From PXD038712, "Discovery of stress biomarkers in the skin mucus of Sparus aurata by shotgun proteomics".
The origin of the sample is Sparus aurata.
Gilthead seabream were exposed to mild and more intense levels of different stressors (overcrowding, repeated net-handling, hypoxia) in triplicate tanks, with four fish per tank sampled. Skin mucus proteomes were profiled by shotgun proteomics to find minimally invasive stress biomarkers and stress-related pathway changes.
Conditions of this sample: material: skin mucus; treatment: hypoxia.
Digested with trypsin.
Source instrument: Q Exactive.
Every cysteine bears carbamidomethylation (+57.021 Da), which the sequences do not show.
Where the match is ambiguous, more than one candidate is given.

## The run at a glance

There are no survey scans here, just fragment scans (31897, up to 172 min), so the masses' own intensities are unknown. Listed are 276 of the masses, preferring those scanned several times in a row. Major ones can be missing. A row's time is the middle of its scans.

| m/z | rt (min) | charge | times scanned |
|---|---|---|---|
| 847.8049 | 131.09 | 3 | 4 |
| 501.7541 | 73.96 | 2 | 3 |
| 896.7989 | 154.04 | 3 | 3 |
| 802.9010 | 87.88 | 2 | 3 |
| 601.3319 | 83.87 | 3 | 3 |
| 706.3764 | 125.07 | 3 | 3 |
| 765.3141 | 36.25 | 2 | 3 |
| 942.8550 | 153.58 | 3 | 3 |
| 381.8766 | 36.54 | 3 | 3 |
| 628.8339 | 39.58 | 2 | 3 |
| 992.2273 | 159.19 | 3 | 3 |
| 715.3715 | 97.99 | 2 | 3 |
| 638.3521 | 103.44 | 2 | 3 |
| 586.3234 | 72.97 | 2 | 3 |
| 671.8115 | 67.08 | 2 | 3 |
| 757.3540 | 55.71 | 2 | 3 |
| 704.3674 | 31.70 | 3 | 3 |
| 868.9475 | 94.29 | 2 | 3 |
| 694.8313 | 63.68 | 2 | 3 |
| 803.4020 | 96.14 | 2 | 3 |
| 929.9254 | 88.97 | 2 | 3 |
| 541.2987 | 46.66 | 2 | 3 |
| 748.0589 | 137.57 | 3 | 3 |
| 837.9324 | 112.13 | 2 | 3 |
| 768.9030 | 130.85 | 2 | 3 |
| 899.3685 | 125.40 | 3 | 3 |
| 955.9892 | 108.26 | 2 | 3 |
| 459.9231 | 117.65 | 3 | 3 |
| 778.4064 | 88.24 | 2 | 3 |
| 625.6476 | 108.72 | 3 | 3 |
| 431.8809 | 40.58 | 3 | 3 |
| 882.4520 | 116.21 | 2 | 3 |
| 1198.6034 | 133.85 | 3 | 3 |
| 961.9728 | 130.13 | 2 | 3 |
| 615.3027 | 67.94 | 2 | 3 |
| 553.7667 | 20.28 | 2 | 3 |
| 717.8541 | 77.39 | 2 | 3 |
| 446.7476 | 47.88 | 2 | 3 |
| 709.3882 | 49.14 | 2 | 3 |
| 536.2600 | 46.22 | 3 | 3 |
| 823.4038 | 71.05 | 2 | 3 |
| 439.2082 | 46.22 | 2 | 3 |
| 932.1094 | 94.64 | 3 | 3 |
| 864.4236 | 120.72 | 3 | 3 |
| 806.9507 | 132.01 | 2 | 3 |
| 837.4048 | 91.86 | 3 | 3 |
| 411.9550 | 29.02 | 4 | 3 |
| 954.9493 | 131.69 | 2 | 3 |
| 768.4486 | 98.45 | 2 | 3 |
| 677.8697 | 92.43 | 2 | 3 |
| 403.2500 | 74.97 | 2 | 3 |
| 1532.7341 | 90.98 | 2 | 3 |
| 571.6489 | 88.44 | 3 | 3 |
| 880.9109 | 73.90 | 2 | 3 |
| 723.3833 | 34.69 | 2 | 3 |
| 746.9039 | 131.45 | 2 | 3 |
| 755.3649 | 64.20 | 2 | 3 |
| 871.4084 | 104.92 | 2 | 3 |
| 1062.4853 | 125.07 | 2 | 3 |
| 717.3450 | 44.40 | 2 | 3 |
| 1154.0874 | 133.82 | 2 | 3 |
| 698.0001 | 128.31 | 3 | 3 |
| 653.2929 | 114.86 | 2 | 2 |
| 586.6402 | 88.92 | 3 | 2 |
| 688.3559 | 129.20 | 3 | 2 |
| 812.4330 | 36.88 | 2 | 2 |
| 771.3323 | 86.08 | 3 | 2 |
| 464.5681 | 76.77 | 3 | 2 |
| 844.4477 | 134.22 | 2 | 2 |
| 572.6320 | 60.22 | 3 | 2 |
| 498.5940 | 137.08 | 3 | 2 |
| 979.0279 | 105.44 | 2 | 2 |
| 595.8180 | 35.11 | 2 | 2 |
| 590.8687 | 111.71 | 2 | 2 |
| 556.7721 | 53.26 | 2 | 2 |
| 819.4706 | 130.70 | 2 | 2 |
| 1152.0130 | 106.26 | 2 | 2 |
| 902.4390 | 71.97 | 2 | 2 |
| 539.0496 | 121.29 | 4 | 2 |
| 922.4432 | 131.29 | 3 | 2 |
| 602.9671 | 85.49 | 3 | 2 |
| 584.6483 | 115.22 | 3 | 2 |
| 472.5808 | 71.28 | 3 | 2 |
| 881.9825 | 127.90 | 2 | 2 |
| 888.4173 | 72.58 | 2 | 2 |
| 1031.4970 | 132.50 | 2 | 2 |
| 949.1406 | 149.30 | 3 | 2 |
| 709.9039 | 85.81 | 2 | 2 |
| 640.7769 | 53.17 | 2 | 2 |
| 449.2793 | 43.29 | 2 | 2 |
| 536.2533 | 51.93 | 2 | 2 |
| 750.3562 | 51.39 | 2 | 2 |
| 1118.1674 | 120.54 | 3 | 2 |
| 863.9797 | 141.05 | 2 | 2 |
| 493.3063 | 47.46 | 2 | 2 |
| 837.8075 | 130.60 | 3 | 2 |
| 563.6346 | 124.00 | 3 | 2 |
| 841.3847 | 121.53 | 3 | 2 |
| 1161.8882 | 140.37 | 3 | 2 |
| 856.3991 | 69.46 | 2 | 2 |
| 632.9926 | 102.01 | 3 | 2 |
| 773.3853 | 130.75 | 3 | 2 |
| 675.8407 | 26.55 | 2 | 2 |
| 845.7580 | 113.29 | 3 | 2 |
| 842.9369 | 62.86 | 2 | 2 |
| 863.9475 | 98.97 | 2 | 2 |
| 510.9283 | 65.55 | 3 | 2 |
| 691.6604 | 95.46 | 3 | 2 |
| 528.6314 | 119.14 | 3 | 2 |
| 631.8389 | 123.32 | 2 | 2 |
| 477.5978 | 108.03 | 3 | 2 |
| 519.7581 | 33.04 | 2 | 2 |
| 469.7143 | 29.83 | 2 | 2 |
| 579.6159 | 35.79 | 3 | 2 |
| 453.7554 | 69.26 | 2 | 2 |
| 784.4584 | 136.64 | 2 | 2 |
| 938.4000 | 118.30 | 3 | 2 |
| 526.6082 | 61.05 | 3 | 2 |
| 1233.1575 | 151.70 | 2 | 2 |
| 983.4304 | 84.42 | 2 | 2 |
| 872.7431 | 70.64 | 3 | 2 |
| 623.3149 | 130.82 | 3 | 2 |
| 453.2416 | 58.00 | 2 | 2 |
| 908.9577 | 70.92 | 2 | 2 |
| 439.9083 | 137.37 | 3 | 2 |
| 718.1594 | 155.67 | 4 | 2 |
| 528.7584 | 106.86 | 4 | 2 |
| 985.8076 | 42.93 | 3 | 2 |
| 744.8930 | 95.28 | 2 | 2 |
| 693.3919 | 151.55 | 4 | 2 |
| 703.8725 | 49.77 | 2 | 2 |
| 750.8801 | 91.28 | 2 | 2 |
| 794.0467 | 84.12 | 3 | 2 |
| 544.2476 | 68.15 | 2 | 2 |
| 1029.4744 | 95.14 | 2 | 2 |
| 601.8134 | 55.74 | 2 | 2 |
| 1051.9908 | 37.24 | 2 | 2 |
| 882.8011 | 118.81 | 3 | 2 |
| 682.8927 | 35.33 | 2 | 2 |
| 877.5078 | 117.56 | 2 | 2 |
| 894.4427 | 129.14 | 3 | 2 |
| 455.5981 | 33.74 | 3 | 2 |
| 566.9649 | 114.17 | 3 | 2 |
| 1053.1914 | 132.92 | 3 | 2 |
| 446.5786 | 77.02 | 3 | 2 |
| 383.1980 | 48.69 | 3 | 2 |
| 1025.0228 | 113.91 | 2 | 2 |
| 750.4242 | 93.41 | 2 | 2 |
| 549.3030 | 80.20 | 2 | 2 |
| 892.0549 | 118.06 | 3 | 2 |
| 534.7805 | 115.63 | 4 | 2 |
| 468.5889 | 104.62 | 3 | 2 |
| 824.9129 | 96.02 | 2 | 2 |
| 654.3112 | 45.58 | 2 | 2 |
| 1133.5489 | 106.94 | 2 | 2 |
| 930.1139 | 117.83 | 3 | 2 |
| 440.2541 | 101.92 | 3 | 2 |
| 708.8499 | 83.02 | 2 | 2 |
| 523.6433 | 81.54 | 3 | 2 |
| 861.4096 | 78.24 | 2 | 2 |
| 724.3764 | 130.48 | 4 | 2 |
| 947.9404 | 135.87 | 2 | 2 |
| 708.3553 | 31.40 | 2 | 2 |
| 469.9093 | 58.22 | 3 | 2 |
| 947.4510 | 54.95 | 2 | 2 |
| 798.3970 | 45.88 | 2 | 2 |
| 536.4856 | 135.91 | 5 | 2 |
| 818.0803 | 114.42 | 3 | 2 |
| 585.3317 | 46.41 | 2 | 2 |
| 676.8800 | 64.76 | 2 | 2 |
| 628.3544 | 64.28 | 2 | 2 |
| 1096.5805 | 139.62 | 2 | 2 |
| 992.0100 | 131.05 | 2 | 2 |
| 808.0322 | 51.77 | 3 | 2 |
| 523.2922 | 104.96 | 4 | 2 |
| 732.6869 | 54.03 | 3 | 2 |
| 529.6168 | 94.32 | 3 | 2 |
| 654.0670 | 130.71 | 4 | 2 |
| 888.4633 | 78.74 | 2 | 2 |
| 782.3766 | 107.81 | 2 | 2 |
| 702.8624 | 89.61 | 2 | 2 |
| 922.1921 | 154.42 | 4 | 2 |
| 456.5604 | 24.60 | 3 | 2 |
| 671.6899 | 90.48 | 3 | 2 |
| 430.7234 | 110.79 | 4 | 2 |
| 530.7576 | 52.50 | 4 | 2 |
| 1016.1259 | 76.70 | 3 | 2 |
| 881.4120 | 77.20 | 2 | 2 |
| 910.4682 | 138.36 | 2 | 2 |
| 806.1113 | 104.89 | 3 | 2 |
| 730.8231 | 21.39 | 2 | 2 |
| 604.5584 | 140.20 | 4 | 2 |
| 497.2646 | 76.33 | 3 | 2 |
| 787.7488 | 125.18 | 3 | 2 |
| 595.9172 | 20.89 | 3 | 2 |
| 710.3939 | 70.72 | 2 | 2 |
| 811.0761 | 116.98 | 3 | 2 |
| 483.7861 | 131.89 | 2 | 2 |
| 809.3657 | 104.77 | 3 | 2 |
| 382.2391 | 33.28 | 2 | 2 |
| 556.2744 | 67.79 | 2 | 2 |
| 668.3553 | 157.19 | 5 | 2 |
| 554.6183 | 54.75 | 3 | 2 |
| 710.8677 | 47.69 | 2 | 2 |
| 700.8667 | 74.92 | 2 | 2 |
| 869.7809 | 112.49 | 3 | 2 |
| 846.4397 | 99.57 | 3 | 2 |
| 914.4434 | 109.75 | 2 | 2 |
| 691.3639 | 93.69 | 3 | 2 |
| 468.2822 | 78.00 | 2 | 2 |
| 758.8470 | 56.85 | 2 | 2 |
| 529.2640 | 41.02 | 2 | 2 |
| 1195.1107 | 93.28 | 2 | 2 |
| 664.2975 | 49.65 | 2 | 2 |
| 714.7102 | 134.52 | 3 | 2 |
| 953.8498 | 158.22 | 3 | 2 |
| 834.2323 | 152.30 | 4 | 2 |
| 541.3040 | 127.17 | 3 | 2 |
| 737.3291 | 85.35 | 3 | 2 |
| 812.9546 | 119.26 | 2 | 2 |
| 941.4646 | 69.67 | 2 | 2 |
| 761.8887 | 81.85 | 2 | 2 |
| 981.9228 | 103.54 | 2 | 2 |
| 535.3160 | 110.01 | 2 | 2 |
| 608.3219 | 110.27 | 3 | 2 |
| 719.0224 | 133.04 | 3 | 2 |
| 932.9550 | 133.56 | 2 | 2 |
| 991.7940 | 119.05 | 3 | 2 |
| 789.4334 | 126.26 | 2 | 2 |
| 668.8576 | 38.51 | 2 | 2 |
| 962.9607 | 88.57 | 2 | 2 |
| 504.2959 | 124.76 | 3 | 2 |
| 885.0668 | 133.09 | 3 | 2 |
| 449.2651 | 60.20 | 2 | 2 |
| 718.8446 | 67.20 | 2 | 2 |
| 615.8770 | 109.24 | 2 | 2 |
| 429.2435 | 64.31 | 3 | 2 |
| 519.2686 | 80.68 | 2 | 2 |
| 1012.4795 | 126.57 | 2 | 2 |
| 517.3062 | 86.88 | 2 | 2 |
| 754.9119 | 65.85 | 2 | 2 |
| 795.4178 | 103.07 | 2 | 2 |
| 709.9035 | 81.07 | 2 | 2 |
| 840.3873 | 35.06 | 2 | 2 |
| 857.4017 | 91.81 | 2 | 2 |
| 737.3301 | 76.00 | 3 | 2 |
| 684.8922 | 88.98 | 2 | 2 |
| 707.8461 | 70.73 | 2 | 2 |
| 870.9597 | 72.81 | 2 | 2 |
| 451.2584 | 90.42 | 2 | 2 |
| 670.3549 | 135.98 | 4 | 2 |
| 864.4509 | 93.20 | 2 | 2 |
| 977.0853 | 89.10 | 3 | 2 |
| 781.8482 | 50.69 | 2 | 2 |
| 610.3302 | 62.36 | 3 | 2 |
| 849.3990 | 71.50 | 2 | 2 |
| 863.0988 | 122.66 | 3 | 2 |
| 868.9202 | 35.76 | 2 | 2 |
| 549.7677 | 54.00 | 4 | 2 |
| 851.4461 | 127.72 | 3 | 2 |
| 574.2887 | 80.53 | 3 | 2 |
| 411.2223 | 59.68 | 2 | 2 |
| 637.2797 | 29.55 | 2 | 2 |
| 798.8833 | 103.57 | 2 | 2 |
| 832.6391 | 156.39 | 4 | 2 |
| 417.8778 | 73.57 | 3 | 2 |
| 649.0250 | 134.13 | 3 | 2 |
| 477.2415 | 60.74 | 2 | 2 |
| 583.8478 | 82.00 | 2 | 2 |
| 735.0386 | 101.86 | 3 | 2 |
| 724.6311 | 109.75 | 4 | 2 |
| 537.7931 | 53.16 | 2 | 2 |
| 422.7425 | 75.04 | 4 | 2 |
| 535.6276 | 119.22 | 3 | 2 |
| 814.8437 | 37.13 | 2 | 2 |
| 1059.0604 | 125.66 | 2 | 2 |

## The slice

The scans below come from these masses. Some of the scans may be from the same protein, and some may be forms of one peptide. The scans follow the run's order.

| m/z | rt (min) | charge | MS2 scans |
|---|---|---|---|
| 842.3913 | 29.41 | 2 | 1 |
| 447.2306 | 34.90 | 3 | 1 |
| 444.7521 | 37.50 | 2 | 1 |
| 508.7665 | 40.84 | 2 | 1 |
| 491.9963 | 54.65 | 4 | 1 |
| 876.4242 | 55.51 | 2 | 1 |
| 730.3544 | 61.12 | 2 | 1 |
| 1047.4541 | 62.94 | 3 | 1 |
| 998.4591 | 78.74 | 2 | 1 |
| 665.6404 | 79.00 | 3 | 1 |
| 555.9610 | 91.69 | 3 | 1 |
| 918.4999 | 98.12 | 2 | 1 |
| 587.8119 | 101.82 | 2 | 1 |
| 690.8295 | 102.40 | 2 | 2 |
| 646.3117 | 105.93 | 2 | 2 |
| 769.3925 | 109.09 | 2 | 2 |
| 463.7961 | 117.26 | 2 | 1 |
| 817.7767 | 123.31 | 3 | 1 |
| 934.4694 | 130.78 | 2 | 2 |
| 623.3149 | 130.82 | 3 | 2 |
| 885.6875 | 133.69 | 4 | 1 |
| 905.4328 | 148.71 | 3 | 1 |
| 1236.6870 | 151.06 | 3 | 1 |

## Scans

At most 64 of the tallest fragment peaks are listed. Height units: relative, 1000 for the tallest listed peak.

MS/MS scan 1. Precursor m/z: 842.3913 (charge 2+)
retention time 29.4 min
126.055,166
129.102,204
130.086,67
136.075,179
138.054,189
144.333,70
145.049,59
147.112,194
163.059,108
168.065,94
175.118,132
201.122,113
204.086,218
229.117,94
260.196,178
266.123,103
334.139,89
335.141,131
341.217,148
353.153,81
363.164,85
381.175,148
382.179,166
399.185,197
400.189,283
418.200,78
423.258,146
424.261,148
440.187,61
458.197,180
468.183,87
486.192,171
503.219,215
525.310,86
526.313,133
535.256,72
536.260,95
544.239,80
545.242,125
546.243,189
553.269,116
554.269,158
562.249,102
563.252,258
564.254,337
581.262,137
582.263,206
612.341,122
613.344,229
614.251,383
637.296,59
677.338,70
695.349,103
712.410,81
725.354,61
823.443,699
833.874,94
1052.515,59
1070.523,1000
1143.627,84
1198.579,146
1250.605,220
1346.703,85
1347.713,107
Putative peptide: SSSSHQPTFTASQYR
Certainty: strong, 90%
Source protein: Ubiquitin protein ligase E3 component n-recognin 4 (UBR4, A0A671TLH6)
Interpreted peaks: 136.075 Imm-Y | 175.118 y1 | 353.153 int SHQ | 440.187 int SSHQ | 458.197 a5 | 468.183 b5-H2O | 486.192 b5 | 535.256 y4-H2O | 553.269 y4 | 614.251 b6 | 725.354 y6 | 833.874 p-NH3²⁺ | 1052.515 y9-H2O | 1070.523 y9 | 1198.579 y10

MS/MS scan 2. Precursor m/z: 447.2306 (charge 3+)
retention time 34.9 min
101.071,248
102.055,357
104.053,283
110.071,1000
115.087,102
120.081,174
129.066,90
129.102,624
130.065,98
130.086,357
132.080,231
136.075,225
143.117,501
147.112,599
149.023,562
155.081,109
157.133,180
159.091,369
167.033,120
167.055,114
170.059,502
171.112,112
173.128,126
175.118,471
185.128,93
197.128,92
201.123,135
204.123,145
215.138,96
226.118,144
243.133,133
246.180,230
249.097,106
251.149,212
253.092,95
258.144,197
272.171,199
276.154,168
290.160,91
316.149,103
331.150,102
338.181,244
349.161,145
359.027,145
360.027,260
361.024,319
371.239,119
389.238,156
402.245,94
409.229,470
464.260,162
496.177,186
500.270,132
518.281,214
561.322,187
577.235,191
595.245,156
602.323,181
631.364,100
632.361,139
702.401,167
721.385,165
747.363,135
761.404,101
Putative peptide: M[+15.9949]QHPQALEIEK
Certainty: strong, 90%
Source protein: Envoplakin-like (LOC115575925, A0A671TZM8)
Interpreted peaks: 101.071 Imm-Q | 102.055 Imm-E | 104.053 Imm-M | 110.071 Imm-H | 129.102 y1-H2O | 130.086 y1-NH3 | 147.112 y1 | 258.144 y2-H2O | 276.154 y2 | 349.161 b3-CH4SO | 389.238 y3 | 464.260 y8²⁺ | 500.270 y4-H2O | 518.281 y4 | 631.364 y5 | 702.401 y6

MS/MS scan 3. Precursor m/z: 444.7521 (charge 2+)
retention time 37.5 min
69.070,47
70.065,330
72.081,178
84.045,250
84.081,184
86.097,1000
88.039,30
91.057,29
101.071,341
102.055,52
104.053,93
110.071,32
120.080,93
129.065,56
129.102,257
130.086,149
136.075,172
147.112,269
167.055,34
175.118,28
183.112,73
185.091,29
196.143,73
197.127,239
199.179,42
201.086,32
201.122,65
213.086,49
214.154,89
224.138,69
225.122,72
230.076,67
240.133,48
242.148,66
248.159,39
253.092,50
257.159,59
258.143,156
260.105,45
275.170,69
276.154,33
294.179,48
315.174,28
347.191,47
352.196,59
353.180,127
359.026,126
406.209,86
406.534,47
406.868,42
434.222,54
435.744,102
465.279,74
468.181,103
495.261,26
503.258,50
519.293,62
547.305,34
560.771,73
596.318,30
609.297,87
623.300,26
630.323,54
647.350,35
Putative peptide: QLQLMQK
Certainty: very strong, 99%
Source protein: Envoplakin-like (LOC115575925, A0A671TZM8)
Interpreted peaks: 84.045 Imm-Q-NH3 | 84.081 Imm-K-NH3 | 86.097 Imm-L/I | 101.071 a1 | 104.053 Imm-M | 129.102 y1-H2O | 130.086 y1-NH3 | 147.112 y1 | 214.154 a2 | 224.138 b2-H2O | 225.122 b2-NH3 | 242.148 b2 | 257.159 y2-H2O | 258.143 y2-NH3 | 260.105 int MQ | 275.170 y2 | 352.196 b3-H2O | 353.180 b3-NH3 | 406.209 y3 | 435.744 p-H2O²⁺ | 465.279 b4-H2O | 519.293 y4 | 596.318 b5-H2O | 630.323 y5-NH3 | 647.350 y5

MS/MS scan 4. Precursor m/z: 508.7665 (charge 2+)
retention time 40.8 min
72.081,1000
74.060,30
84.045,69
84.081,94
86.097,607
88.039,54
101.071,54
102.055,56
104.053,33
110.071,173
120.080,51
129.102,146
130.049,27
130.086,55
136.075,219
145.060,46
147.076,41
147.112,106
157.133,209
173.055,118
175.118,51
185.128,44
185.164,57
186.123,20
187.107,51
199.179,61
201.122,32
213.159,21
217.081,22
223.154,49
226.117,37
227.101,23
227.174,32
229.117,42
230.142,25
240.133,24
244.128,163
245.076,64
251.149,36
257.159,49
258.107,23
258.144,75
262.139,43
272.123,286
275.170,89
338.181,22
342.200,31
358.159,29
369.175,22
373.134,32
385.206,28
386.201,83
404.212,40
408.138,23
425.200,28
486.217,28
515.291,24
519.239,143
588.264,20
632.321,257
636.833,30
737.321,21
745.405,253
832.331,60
Putative peptide: DGVILDEQK
Certainty: weak, 50%
Close rivals: DGVIIDEQK [weak, 50%]
The sequence fits with Ile and with Leu.
Source protein: Envoplakin-like (LOC115575925, A0A671TZM8)
Interpreted peaks for the first candidate: 72.081 Imm-V | 84.045 Imm-E-H2O | 84.081 Imm-K-NH3 | 86.097 Imm-L/I | 88.039 a1 | 101.071 Imm-Q | 102.055 Imm-E | 129.102 y1-H2O | 130.086 y1-NH3 | 145.060 a2 | 147.112 y1 | 173.055 b2 | 185.164 int VI-CO | 199.179 int IL-CO | 201.122 int LD-CO | 213.159 int VI | 217.081 int DE-CO | 227.174 int IL | 229.117 int LD | 244.128 a3 | 245.076 int DE | 257.159 y2-H2O | 258.107 int EQ | 258.144 y2-NH3 | 272.123 b3 | 275.170 y2 | 342.200 int ILD | 358.159 int LDE | 373.134 int DEQ | 385.206 b4 | 386.201 y3-H2O | 404.212 y3 | 486.217 int LDEQ | 519.239 y4 | 632.321 y5 | 745.405 y6

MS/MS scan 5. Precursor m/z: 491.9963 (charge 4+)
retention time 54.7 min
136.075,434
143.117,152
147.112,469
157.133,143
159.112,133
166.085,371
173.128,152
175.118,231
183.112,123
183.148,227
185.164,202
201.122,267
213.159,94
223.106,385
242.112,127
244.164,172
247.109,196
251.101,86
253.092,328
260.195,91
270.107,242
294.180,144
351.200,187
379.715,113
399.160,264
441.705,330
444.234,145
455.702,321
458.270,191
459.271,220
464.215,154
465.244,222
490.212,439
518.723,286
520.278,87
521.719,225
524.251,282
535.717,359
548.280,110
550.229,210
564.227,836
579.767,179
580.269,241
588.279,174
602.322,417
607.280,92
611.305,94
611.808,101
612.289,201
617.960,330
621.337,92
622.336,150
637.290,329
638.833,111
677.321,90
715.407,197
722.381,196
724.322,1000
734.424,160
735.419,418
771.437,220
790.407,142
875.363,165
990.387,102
Putative peptide: IYRDLEQCEEQIRGR
Certainty: very strong, 99%
Source protein: Envoplakin-like (LOC115575925, A0A671TZM8)
Interpreted peaks: 136.075 Imm-Y | 175.118 y1 | 379.715 y6²⁺ | 444.234 y7²⁺ | 524.251 y8²⁺ | 548.280 b4 | 579.767 y9-NH3²⁺ | 580.269 y9-NH3²⁺ 13C | 588.279 y9²⁺ | 617.960 y14³⁺ | 790.407 b6

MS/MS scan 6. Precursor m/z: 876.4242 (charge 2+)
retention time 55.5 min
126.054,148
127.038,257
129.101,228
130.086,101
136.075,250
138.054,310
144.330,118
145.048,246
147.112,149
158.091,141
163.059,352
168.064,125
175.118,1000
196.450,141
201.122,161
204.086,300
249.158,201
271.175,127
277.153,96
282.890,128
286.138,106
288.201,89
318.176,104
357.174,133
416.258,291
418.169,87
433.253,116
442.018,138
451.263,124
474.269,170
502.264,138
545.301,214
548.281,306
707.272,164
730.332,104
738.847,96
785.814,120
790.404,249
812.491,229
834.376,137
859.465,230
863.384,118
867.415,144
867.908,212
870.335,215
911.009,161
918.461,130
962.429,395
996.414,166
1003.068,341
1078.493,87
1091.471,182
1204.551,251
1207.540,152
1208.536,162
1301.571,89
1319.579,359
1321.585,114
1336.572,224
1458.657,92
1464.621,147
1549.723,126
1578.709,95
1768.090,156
Against scan 5, the neutral mass is about 213.12 Da lighter. Recurring here: scan 5's b4, b6 and y1.
Putative peptide: IYRDLEQCEEQIR
Certainty: very strong, 99%
Source protein: Envoplakin-like (LOC115575925, A0A671TZM8)
Interpreted peaks: 136.075 Imm-Y | 158.091 y1-NH3 | 175.118 y1 | 249.158 a2 | 271.175 y2-NH3 | 277.153 b2 | 288.201 y2 | 416.258 y3 | 433.253 b3 | 545.301 y4 | 548.281 b4 | 790.404 b6 | 834.376 y6 | 867.415 p-H2O²⁺ | 867.908 p-NH3²⁺ | 918.461 b7 | 962.429 y7 | 1078.493 b8 | 1091.471 y8 | 1204.551 y9 | 1207.540 b9 | 1208.536 b9 13C | 1301.571 y10-H2O | 1319.579 y10 | 1336.572 b10 | 1458.657 y11-NH3 | 1464.621 b11

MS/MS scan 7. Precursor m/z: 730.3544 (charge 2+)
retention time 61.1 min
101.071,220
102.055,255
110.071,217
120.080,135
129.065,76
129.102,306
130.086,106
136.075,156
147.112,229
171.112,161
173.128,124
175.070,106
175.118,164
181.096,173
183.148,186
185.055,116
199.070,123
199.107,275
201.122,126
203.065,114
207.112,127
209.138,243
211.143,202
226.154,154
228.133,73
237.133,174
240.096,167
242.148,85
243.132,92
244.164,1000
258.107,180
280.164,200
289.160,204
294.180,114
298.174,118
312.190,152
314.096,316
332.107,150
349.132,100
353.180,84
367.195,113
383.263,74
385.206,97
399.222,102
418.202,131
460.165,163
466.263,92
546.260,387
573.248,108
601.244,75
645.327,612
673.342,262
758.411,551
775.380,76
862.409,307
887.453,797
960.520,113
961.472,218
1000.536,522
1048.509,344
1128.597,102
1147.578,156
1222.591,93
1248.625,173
Putative peptide: DSEQLEIVQENR
Certainty: very strong, 99%
Source protein: Ubiquitin protein ligase E3 component n-recognin 4 (UBR4, A0A671TLH6)
Interpreted peaks: 101.071 Imm-Q | 102.055 Imm-E | 175.070 a2 | 175.118 y1 | 185.055 b2-H2O | 203.065 b2 | 289.160 y2 | 314.096 b3-H2O | 332.107 b3 | 418.202 y3 | 460.165 b4 | 546.260 y4 | 573.248 b5 | 645.327 y5 | 758.411 y6 | 887.453 y7 | 1000.536 y8 | 1128.597 y9
Further peaks fit a co-eluting peptide: IPTVSVSSEESVPK [z=2] - 147.112 y1 | 211.143 b2 | 244.164 y2 | 312.190 b3 | 775.380 y7 | 862.409 y8 | 961.472 y9 | 1048.509 y10 | 1147.578 y11 | 1248.625 y12

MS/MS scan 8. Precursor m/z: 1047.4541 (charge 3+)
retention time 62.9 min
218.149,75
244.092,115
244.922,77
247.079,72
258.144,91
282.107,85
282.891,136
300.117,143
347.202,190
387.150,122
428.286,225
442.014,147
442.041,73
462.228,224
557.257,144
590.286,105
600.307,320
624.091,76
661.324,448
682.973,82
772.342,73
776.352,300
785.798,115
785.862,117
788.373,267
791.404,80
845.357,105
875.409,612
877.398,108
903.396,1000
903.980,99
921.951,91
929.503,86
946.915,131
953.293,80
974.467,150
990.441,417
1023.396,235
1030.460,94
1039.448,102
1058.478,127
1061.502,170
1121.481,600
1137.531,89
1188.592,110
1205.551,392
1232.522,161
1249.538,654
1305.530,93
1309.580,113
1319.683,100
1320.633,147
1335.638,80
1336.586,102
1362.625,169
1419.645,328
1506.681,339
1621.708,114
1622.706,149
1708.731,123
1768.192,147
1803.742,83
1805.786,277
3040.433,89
Putative peptide: YDDQSEERPPSNAAN[+0.9840]QMGSSVSGMPAAEGR at M+1
Certainty: very weak, 35%
Close rivals: YDDQSEERPPSN[+0.9840]AANQMGSSVSGMPAAEGR at M+1 [very weak, 35%]; YDDQSEERPPSNAANQMGSSVSGMPAAEGR at M+2 [very weak, 10%]; YDDQSEERPPSNAANQ[+0.9840]MGSSVSGMPAAEGR at M+1 [very weak, 5%]
Deamidation and a 13C precursor both add about 1 Da.
Source protein: Nuclear receptor corepressor 2 (NCOR2, A0A671TIC4)
Interpreted peaks for the first candidate: 600.307 y6 | 788.373 y8 | 875.409 y9 | 974.467 y10 | 1023.396 b8 | 1061.502 y11 | 1205.551 y13 | 1309.580 y26²⁺ | 1336.586 y14 | 1803.742 b16

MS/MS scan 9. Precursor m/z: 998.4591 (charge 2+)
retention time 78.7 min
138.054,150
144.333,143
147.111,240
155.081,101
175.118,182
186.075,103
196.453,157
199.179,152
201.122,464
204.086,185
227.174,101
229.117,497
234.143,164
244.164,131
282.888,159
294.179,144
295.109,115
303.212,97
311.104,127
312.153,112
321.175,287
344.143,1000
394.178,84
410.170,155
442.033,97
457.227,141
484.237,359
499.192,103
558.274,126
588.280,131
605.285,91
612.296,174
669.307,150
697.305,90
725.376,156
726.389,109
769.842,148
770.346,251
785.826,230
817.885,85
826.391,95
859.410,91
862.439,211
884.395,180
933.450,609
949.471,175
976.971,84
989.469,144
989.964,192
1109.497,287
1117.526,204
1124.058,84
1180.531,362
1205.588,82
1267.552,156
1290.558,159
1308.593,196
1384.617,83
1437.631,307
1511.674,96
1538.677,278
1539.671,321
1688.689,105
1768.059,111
Putative peptide: DLDLTEQACSHLQYSSK at M+1
Certainty: very strong, 99%
Source protein: Envoplakin-like (LOC115575925, A0A671TZM8)
Interpreted peaks: 147.111 y1 | 201.122 a2 | 229.117 b2 | 234.143 y2 | 321.175 y3 | 344.143 b3 | 457.227 b4 | 484.237 y4 | 558.274 b5 | 612.296 y5 | 669.307 b6-H2O | 725.376 y6 | 769.842 y13²⁺ | 770.346 y13²⁺ 13C | 826.391 y14²⁺ | 862.439 y7 | 949.471 y8 | 1109.497 y9 | 1180.531 y10 | 1308.593 y11 | 1437.631 y12 | 1511.674 b13 | 1538.677 y13 | 1539.671 y13 13C

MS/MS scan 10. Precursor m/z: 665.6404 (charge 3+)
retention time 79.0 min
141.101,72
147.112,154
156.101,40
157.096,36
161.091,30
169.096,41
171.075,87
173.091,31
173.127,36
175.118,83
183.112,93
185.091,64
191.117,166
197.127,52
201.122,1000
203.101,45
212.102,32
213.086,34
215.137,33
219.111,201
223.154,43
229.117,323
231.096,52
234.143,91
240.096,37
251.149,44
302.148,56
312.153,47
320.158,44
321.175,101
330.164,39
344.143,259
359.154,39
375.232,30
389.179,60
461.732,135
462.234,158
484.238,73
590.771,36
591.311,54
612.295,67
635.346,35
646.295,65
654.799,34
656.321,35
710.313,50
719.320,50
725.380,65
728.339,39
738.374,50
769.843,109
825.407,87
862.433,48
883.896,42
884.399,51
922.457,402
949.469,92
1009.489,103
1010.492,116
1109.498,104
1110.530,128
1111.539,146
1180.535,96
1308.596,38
Putative peptide: DLDLTEQACSHLQYSSK
Certainty: very strong, 99%
Source protein: Envoplakin-like (LOC115575925, A0A671TZM8)
Interpreted peaks: 147.112 y1 | 161.091 y3²⁺ | 197.127 int LT-H2O | 201.122 a2 | 203.101 int TE-CO | 213.086 int TE-H2O | 215.137 int LT | 223.154 int HL-CO | 229.117 b2 | 231.096 int TE | 234.143 y2 | 251.149 int HL | 312.153 int DLT-H2O | 321.175 y3 | 330.164 int DLT | 344.143 b3 | 359.154 int TEQ | 484.238 y4 | 590.771 y10²⁺ | 612.295 y5 | 654.799 y11²⁺ | 710.313 y12-H2O²⁺ | 719.320 y12²⁺ | 725.380 y6 | 769.843 y13²⁺ | 862.433 y7 | 883.896 y15²⁺ | 884.399 y15²⁺ 13C | 949.469 y8 | 1109.498 y9 | 1180.535 y10 | 1308.596 y11

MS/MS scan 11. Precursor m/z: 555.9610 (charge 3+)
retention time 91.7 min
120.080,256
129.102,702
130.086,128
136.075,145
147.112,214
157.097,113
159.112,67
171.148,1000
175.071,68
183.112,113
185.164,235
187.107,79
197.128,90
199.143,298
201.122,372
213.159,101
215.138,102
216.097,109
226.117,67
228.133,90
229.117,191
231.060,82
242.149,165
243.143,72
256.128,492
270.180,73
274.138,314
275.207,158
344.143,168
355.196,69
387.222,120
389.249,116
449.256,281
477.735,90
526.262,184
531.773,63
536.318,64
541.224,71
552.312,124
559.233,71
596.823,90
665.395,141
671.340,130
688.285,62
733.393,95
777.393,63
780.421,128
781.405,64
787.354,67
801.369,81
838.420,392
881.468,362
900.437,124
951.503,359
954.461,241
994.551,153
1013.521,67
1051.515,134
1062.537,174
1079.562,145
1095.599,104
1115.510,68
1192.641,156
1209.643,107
Putative peptide: IDDINTLTDLYNKK
Certainty: very strong, 99%
Source protein: Envoplakin-like (LOC115575925, A0A671TZM8)
Interpreted peaks: 129.102 y1-H2O | 130.086 y1-NH3 | 136.075 Imm-Y | 147.112 y1 | 201.122 a2 | 229.117 b2 | 275.207 y2 | 344.143 b3 | 389.249 y3 | 552.312 y4 | 665.395 y5 | 780.421 y6 | 881.468 y7 | 994.551 y8 | 1095.599 y9 | 1209.643 y10
Further peaks fit a co-eluting peptide: VVSSVLQLGNMNFKK [z=3] - 199.143 b2 | 536.318 y4 | 838.420 y7 | 951.503 y8 | 1079.562 y9 | 1192.641 y10

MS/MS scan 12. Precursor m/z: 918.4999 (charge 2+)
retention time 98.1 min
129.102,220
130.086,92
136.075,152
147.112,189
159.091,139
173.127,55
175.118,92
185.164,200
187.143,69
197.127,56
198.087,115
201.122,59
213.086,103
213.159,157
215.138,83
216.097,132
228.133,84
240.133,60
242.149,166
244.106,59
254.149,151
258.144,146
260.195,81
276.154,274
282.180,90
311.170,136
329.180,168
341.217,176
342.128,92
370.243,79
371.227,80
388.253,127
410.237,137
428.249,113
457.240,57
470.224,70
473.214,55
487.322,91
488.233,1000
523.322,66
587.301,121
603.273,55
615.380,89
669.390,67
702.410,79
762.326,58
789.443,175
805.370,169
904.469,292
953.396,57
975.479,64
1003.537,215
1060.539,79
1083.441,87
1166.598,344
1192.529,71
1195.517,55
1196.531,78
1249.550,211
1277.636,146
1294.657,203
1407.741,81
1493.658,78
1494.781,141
Putative peptide: VLQSLQYVDSSGAVQLK at M+1
Certainty: very strong, 99%
Source protein: SKI2 subunit of superkiller complex (SKIC2, A0A671WY58)
Interpreted peaks: 129.102 y1-H2O | 130.086 y1-NH3 | 136.075 Imm-Y | 147.112 y1 | 173.127 int SL-CO | 185.164 a2 | 198.087 int QS-H2O | 201.122 int SL | 213.159 b2 | 216.097 int QS | 228.133 int VQ | 242.149 int LQ | 260.195 y2 | 311.170 int LQS-H2O | 329.180 int LQS | 341.217 b3 | 370.243 y3-H2O | 371.227 y3-NH3 | 388.253 y3 | 410.237 b4-H2O | 428.249 b4 | 457.240 int QSLQ | 487.322 y4 | 523.322 b5-H2O | 615.380 y6 | 669.390 b6 | 702.410 y7 | 789.443 y8 | 904.469 y9 | 1003.537 y10 | 1166.598 y11 | 1277.636 b12 | 1294.657 y12 | 1407.741 y13 | 1494.781 y14

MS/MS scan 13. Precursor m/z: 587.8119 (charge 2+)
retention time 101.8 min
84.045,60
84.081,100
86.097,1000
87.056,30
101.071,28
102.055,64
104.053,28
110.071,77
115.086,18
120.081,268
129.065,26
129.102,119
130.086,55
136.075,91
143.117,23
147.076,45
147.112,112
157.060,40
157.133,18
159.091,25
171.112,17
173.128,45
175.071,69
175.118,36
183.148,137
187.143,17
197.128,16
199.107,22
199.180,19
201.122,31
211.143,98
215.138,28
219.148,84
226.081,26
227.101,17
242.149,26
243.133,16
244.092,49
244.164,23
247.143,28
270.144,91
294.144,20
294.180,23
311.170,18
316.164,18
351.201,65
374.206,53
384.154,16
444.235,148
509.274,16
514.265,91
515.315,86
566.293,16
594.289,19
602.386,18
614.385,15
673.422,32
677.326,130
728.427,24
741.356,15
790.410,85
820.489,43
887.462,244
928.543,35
Putative peptide: SSLPLYYGFK
Certainty: very strong, 99%
Source protein: Ubiquitin protein ligase E3 component n-recognin 4 (UBR4, A0A671TLH6)
Interpreted peaks: 84.081 Imm-K-NH3 | 86.097 Imm-L/I | 120.081 Imm-F | 129.102 y1-H2O | 130.086 y1-NH3 | 136.075 Imm-Y | 147.076 a2 | 147.112 y1 | 157.060 b2-H2O | 173.128 int SL-CO | 175.071 b2 | 183.148 int LP-CO | 201.122 int SL | 211.143 int LP | 270.144 b3-H2O | 294.180 y2 | 351.201 y3 | 374.206 int PLY | 384.154 int YYG | 444.235 y7²⁺ | 514.265 y4 | 594.289 int PLYYG | 677.326 y5 | 741.356 int PLYYGF | 790.410 y6 | 887.462 y7

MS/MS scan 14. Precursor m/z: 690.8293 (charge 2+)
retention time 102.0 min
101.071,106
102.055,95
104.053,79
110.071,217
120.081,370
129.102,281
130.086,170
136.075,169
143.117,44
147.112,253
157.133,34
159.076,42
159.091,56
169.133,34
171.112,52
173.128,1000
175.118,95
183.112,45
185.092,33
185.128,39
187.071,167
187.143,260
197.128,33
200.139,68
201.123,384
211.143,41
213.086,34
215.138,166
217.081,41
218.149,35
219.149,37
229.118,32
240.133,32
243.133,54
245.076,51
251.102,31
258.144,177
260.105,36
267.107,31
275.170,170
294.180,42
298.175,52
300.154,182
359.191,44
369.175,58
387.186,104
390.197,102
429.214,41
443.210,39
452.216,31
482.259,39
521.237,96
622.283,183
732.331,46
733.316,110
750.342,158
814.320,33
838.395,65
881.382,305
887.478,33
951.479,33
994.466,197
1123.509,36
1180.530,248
Putative peptide: EKESGGGAMAASSAK
Certainty: weak, 40%
Source protein: Uncharacterized protein (begain, A0A671TV48), if the peptide is right
Interpreted peaks: 102.055 a1 | 104.053 Imm-M | 129.102 y1-H2O | 130.086 y1-NH3 | 147.112 y1 | 200.139 y2-H2O | 201.123 y2-NH3 | 218.149 y2 | 240.133 b2-H2O | 258.144 b2 | 260.105 int GAM | 359.191 a3 | 369.175 b3-H2O | 387.186 b3 | 994.466 y12 | 1123.509 y13

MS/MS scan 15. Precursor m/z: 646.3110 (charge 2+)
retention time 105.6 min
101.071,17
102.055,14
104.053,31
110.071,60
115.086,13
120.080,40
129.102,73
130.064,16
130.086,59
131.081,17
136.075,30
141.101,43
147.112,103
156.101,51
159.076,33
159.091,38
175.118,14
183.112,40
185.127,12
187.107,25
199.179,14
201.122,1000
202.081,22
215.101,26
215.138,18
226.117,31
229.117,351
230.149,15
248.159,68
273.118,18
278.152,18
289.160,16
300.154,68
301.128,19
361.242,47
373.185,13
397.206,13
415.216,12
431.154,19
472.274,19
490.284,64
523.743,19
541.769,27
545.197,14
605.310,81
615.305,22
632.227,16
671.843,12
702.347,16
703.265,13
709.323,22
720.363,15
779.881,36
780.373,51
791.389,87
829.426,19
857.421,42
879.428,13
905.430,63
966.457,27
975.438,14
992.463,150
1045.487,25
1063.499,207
Putative peptide: DIASNWDELTK
Certainty: very strong, 99%
Source protein: Envoplakin-like (LOC115575925, A0A671TZM8)
Interpreted peaks: 102.055 Imm-E | 129.102 y1-H2O | 130.086 y1-NH3 | 131.081 int AS-CO | 147.112 y1 | 159.076 int AS | 159.091 Imm-W | 185.127 int IA | 201.122 a2 | 202.081 int SN | 215.138 int LT | 229.117 b2 | 230.149 y2-H2O | 248.159 y2 | 273.118 int ASN | 300.154 b3 | 301.128 int NW | 361.242 y3 | 431.154 int WDE | 472.274 y4-H2O | 490.284 y4 | 523.743 y9-NH3²⁺ | 545.197 int NWDE | 605.310 y5 | 791.389 y6 | 905.430 y7 | 975.438 y8-NH3 | 992.463 y8 | 1045.487 y9-H2O | 1063.499 y9

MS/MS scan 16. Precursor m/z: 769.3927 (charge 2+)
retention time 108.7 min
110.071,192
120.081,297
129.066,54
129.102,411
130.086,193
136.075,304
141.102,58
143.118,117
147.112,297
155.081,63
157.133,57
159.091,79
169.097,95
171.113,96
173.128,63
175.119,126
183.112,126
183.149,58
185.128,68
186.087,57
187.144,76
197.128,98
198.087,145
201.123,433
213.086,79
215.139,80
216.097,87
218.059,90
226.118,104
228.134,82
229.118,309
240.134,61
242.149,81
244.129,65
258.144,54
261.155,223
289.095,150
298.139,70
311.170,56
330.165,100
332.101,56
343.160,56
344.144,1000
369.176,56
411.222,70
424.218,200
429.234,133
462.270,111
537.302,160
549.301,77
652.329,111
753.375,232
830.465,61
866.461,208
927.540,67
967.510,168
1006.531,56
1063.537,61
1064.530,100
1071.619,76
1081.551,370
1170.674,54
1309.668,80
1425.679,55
Compared with scan 11, the neutral mass is about 128.09 Da lighter. The peaks in common include that scan's b2, b3 and y1. Shifted by that mass: scan 11's y3 to 261.155 (y2 here), y4 to 424.218 (y3 here), y5 to 537.302 (y4 here), y6 to 652.329 (y5 here), y7 to 753.375 (y6 here).
Putative peptide: IDDINTLTDLYNK
Certainty: very strong, 99%
Source protein: Envoplakin-like (LOC115575925, A0A671TZM8)
Interpreted peaks: 129.102 y1-H2O | 130.086 y1-NH3 | 136.075 Imm-Y | 147.112 y1 | 187.144 int TL-CO | 197.128 int TL-H2O | 198.087 int NT-H2O | 201.123 a2 | 215.139 int TL | 216.097 int NT | 228.134 int IN | 229.118 b2 | 244.129 y2-NH3 | 261.155 y2 | 330.165 int LTD | 343.160 int DIN | 344.144 b3 | 424.218 y3 | 537.302 y4 | 652.329 y5 | 753.375 y6 | 866.461 y7 | 967.510 y8 | 1063.537 y9-H2O | 1064.530 y9-NH3 | 1081.551 y9 | 1309.668 y11

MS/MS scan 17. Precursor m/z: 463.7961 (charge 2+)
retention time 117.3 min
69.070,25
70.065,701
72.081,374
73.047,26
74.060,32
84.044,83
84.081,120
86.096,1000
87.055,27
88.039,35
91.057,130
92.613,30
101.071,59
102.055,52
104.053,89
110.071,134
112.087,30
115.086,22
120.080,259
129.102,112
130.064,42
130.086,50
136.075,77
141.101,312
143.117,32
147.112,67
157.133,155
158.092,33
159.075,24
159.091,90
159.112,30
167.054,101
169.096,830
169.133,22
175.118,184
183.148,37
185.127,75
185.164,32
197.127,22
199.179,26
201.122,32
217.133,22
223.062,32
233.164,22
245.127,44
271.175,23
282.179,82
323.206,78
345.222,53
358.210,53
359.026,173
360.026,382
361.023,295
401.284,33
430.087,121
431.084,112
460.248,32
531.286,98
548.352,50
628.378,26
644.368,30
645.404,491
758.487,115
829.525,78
Putative peptide: PALPFILR
Certainty: very strong, 99%
Source protein: Ubiquitin protein ligase E3 component n-recognin 4 (UBR4, A0A671TLH6)
Interpreted peaks: 70.065 Imm-P | 86.096 Imm-L/I | 112.087 Imm-R-NH3 | 120.080 Imm-F | 141.101 a2 | 157.133 int AL-CO | 158.092 y1-NH3 | 169.096 b2 | 175.118 y1 | 185.127 int AL | 217.133 int PF-CO | 245.127 int PF | 271.175 y2-NH3 | 282.179 b3 | 323.206 y5²⁺ | 358.210 int LPF | 401.284 y3 | 548.352 y4 | 628.378 y5-NH3 | 645.404 y5 | 758.487 y6 | 829.525 y7

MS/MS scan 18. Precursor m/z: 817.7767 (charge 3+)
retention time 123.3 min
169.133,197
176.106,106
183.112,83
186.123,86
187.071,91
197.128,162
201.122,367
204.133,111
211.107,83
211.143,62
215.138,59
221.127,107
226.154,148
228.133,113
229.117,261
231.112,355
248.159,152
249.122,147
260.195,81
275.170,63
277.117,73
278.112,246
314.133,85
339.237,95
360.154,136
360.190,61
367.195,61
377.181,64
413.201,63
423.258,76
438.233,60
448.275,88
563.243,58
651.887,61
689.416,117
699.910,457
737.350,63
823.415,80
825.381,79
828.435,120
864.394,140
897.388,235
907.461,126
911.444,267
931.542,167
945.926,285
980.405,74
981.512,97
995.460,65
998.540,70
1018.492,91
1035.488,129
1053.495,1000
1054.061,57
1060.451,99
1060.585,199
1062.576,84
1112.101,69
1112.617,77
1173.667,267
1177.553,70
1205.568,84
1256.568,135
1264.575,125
Putative peptide: EVVQYYRDPKLELELQSLTK
Certainty: very strong, 99%
Source protein: Envoplakin-like (LOC115575925, A0A671TZM8)
Interpreted peaks: 197.128 int LT-H2O | 201.122 a2 | 211.107 b2-H2O | 215.138 int LT | 226.154 int PK | 228.133 int VQ | 229.117 b2 | 248.159 y2 | 339.237 int PKL | 438.233 b4-H2O | 448.275 y4 | 689.416 y6 | 699.910 y12²⁺ | 931.542 y8 | 998.540 y16²⁺ | 1035.488 b8-H2O | 1053.495 b8 | 1054.061 y17-NH3²⁺ | 1060.585 y9 | 1062.576 y17²⁺ | 1112.101 y18²⁺ | 1173.667 y10

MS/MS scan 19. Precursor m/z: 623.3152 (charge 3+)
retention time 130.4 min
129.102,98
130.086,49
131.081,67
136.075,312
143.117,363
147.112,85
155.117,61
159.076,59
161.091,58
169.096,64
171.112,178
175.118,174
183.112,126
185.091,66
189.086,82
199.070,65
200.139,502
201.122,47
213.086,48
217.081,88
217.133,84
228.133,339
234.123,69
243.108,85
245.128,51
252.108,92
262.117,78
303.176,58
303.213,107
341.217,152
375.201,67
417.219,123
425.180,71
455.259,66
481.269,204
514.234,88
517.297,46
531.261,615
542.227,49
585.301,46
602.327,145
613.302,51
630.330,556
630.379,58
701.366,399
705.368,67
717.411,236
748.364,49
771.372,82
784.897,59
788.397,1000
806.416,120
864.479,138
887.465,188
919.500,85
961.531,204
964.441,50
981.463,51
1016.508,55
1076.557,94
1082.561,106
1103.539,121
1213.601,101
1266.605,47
Putative peptide: NLLNFYSEVSAVNNQR
Certainty: very strong, 99%
Source protein: Envoplakin-like (LOC115575925, A0A671TZM8)
Interpreted peaks: 131.081 int SA-CO | 136.075 Imm-Y | 143.117 int AV-CO | 159.076 int SA | 171.112 int AV | 175.118 y1 | 189.086 int SE-CO | 199.070 int SE-H2O | 200.139 a2 | 217.081 int SE | 228.133 b2 | 234.123 int NF-CO | 243.108 int NQ | 262.117 int NF | 303.176 y2 | 341.217 b3 | 375.201 int LNF | 417.219 y3 | 425.180 int NFY | 455.259 b4 | 514.234 y4-NH3 | 531.261 y4 | 585.301 b5-NH3 | 602.327 b5 | 613.302 y5-NH3 | 630.330 y5 | 701.366 y6 | 748.364 b6-NH3 | 771.372 y7-NH3 | 788.397 y7 | 887.465 y8 | 964.441 b8-NH3 | 981.463 b8 | 1016.508 y9 | 1103.539 y10 | 1266.605 y11

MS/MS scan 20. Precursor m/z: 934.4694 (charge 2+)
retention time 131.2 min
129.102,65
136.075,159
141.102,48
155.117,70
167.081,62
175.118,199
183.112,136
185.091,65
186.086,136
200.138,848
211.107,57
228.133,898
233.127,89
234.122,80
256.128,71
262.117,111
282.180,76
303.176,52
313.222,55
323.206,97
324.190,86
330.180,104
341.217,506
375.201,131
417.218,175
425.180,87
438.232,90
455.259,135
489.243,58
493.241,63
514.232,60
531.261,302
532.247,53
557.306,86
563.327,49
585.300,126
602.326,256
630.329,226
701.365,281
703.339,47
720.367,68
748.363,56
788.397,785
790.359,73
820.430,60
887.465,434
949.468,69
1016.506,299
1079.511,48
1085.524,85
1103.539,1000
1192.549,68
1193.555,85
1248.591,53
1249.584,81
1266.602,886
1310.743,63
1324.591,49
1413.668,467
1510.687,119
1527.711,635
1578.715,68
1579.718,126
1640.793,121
Same neutral mass as scan 19, in a different charge state. Shared peaks include that scan's y4, y5, y6, y7, y8, y9, y10 and y11.
Putative peptide: NLLNFYSEVSAVNNQR
Certainty: very strong, 99%
Source protein: Envoplakin-like (LOC115575925, A0A671TZM8)
Interpreted peaks: 136.075 Imm-Y | 175.118 y1 | 200.138 a2 | 211.107 b2-NH3 | 228.133 b2 | 234.122 int NF-CO | 262.117 int NF | 303.176 y2 | 313.222 a3 | 323.206 b3-H2O | 324.190 b3-NH3 | 341.217 b3 | 375.201 int LNF | 417.218 y3 | 425.180 int NFY | 438.232 b4-NH3 | 455.259 b4 | 514.232 y4-NH3 | 531.261 y4 | 585.300 b5-NH3 | 602.326 b5 | 630.329 y5 | 701.365 y6 | 748.363 b6-NH3 | 788.397 y7 | 887.465 y8 | 1016.506 y9 | 1085.524 y10-H2O | 1103.539 y10 | 1248.591 y11-H2O | 1249.584 y11-NH3 | 1266.602 y11 | 1413.668 y12 | 1510.687 y13-NH3 | 1527.711 y13 | 1640.793 y14

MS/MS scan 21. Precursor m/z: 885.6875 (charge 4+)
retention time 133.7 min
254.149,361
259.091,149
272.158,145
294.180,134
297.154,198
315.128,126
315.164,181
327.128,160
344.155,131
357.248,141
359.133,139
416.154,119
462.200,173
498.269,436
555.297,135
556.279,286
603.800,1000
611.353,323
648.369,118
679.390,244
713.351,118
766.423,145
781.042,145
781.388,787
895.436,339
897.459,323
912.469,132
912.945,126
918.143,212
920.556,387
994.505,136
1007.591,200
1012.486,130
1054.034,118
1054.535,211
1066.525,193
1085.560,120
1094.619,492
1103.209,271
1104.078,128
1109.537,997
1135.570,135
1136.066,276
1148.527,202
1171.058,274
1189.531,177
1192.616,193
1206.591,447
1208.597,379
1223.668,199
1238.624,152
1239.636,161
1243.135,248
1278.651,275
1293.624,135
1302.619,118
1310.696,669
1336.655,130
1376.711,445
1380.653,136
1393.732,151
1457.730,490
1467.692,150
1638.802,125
Putative peptide: SQQGEEEPVATSQLLRPHTASSPPDMSPFFLR
Certainty: strong, 90%
Source protein: Ubiquitin protein ligase E3 component n-recognin 4 (UBR4, A0A671TLH6)
Interpreted peaks: 254.149 int VAT-H2O | 272.158 int VAT | 315.128 int QGE | 327.128 b3-NH3 | 344.155 b3 | 603.800 y10²⁺ | 679.390 y5 | 766.423 y6 | 897.459 y7 | 918.143 y25³⁺ | 1012.486 y8 | 1109.537 y9 | 1192.616 y21²⁺ | 1206.591 y10 | 1243.135 y22²⁺ | 1278.651 y23²⁺ | 1293.624 y11 | 1376.711 y25²⁺ | 1380.653 y12
Further peaks fit a co-eluting peptide: DGWGDGGNAWGLMQVDVNPQGGGHTK [z=3] - 359.133 b3 | 416.154 b4 | 556.279 y6 | 781.388 y8 | 895.436 y9 | 994.505 y10 | 1208.597 y12 | 1336.655 y13 | 1467.692 y14

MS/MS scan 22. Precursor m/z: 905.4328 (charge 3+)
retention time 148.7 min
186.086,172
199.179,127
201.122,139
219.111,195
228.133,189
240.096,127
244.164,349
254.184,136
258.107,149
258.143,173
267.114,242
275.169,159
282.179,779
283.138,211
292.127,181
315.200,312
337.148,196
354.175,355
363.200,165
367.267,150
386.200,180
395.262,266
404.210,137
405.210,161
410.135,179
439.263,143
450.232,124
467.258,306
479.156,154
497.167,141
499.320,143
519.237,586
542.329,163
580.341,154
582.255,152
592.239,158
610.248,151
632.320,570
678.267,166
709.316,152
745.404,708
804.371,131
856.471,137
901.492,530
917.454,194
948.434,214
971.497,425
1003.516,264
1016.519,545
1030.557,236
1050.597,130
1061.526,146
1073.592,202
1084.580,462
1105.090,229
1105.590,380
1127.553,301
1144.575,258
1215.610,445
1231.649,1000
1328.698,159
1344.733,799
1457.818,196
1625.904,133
Putative peptide: YMDSIVSGFEEQLAQDGVIIDEQK
Certainty: very strong, 99%
Source protein: Envoplakin-like (LOC115575925, A0A671TZM8)
Interpreted peaks: 258.143 y2-NH3 | 267.114 a2 | 275.169 y2 | 292.127 int SGF | 386.200 y3-H2O | 404.210 y3 | 410.135 b3 | 479.156 b4-H2O | 497.167 b4 | 519.237 y4 | 582.255 a5 | 592.239 b5-H2O | 610.248 b5 | 632.320 y5 | 709.316 b6 | 745.404 y6 | 901.492 y8 | 1016.519 y9 | 1127.553 y10-NH3 | 1144.575 y10 | 1215.610 y11 | 1328.698 y12
Further peaks fit a co-eluting peptide: NAPAIIFIDELDAIAPK [z=2] - 186.086 b2 | 244.164 y2 | 283.138 b3 | 315.200 y3 | 354.175 b4 | 467.258 b5 | 499.320 y5 | 580.341 b6 | 856.471 y8 | 971.497 y9 | 1084.580 y10 | 1231.649 y11 | 1344.733 y12 | 1457.818 y13 | 1625.904 y15

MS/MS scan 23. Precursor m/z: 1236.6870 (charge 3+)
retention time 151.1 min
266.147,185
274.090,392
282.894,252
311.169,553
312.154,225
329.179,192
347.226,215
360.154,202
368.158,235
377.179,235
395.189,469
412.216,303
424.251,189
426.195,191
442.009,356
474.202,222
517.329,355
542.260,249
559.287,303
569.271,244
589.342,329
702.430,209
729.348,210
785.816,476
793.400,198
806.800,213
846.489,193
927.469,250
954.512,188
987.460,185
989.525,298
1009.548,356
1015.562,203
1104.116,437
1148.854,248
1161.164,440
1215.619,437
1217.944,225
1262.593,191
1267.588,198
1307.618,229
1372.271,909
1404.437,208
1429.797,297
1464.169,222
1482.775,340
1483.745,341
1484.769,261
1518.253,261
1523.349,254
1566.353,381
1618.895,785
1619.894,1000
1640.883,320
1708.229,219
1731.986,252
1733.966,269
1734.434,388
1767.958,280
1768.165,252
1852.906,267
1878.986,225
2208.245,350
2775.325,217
Putative peptide: QISTFSSVDPNVILPLHQLPSLQAIYTLDAVISK
Certainty: strong, 90%
Source protein: Ubiquitin protein ligase E3 component n-recognin 4 (UBR4, A0A671TLH6)
Interpreted peaks: 311.169 b3-H2O | 312.154 b3-NH3 | 329.179 b3 | 347.226 y3 | 412.216 b4-H2O | 424.251 int PNVI | 426.195 int VDPN | 517.329 y5 | 559.287 b5-H2O | 589.342 int PLHQL | 846.489 y8 | 1009.548 y9 | 1104.116 y20²⁺ | 1372.271 y25²⁺ | 1429.797 y26²⁺ | 1484.769 b14-NH3 | 1566.353 y29²⁺ | 1618.895 y15 | 1619.894 y15 13C | 1731.986 y16

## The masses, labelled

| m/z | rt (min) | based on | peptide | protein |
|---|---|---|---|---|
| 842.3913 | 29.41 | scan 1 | SSSSHQPTFTASQYR | UBR4 |
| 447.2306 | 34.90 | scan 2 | M[+15.9949]QHPQALEIEK | Envoplakin-like (A0A671TZM8) |
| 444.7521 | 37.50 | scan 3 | QLQLMQK | Envoplakin-like (A0A671TZM8) |
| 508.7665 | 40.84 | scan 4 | DGVILDEQK (I or L uncertain) | Envoplakin-like (A0A671TZM8) |
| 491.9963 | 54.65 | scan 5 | IYRDLEQCEEQIRGR | Envoplakin-like (A0A671TZM8) |
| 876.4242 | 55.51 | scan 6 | IYRDLEQCEEQIR | Envoplakin-like (A0A671TZM8) |
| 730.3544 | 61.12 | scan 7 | DSEQLEIVQENR | UBR4 |
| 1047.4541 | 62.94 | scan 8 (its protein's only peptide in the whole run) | YDDQSEERPPSNAAN[+0.9840]QMGSSVSGMPAAEGR at M+1 (uncertain) | NCOR2 (rests on one peptide) |
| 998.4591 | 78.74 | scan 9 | DLDLTEQACSHLQYSSK at M+1 | Envoplakin-like (A0A671TZM8) |
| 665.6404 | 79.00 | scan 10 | DLDLTEQACSHLQYSSK | Envoplakin-like (A0A671TZM8) |
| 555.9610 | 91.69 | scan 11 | IDDINTLTDLYNKK | Envoplakin-like (A0A671TZM8) |
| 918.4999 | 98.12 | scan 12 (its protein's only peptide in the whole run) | VLQSLQYVDSSGAVQLK at M+1 | SKIC2 (rests on one peptide) |
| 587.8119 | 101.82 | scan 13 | SSLPLYYGFK | UBR4 |
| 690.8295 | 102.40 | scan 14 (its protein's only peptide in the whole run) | EKESGGGAMAASSAK (only a guess) | begain, if the peptide is right (rests on one peptide) |
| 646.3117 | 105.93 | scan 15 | DIASNWDELTK | Envoplakin-like (A0A671TZM8) |
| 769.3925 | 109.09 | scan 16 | IDDINTLTDLYNK | Envoplakin-like (A0A671TZM8) |
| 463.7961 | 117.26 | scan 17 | PALPFILR | UBR4 |
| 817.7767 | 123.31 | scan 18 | EVVQYYRDPKLELELQSLTK | Envoplakin-like (A0A671TZM8) |
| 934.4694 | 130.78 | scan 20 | NLLNFYSEVSAVNNQR | Envoplakin-like (A0A671TZM8) |
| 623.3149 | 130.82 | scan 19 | NLLNFYSEVSAVNNQR | Envoplakin-like (A0A671TZM8) |
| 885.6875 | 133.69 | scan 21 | SQQGEEEPVATSQLLRPHTASSPPDMSPFFLR | UBR4 |
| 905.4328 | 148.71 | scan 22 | YMDSIVSGFEEQLAQDGVIIDEQK | Envoplakin-like (A0A671TZM8) |
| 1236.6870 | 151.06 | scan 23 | QISTFSSVDPNVILPLHQLPSLQAIYTLDAVISK | UBR4 |

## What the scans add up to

- Scans 1, 7, 13, 17, 21 and 23: 6 peptides of Ubiquitin protein ligase E3 component n-recognin 4 (UBR4, A0A671TLH6). These scans cover residues 880-889, 1069-1102, 1444-1455, 3072-3103, 3788-3802 and 4627-4634 of its 5093 residues.
- Scans 2, 3, 4, 5, 6, 9, 10, 11, 15, 16, 18, 19, 20 and 22: 12 peptides of Envoplakin-like (LOC115575925, A0A671TZM8). These scans cover residues 130-140, 208-222, 291-304, 317-340, 348-365, 369-385, 543-558 and 639-658 of its 1709 residues.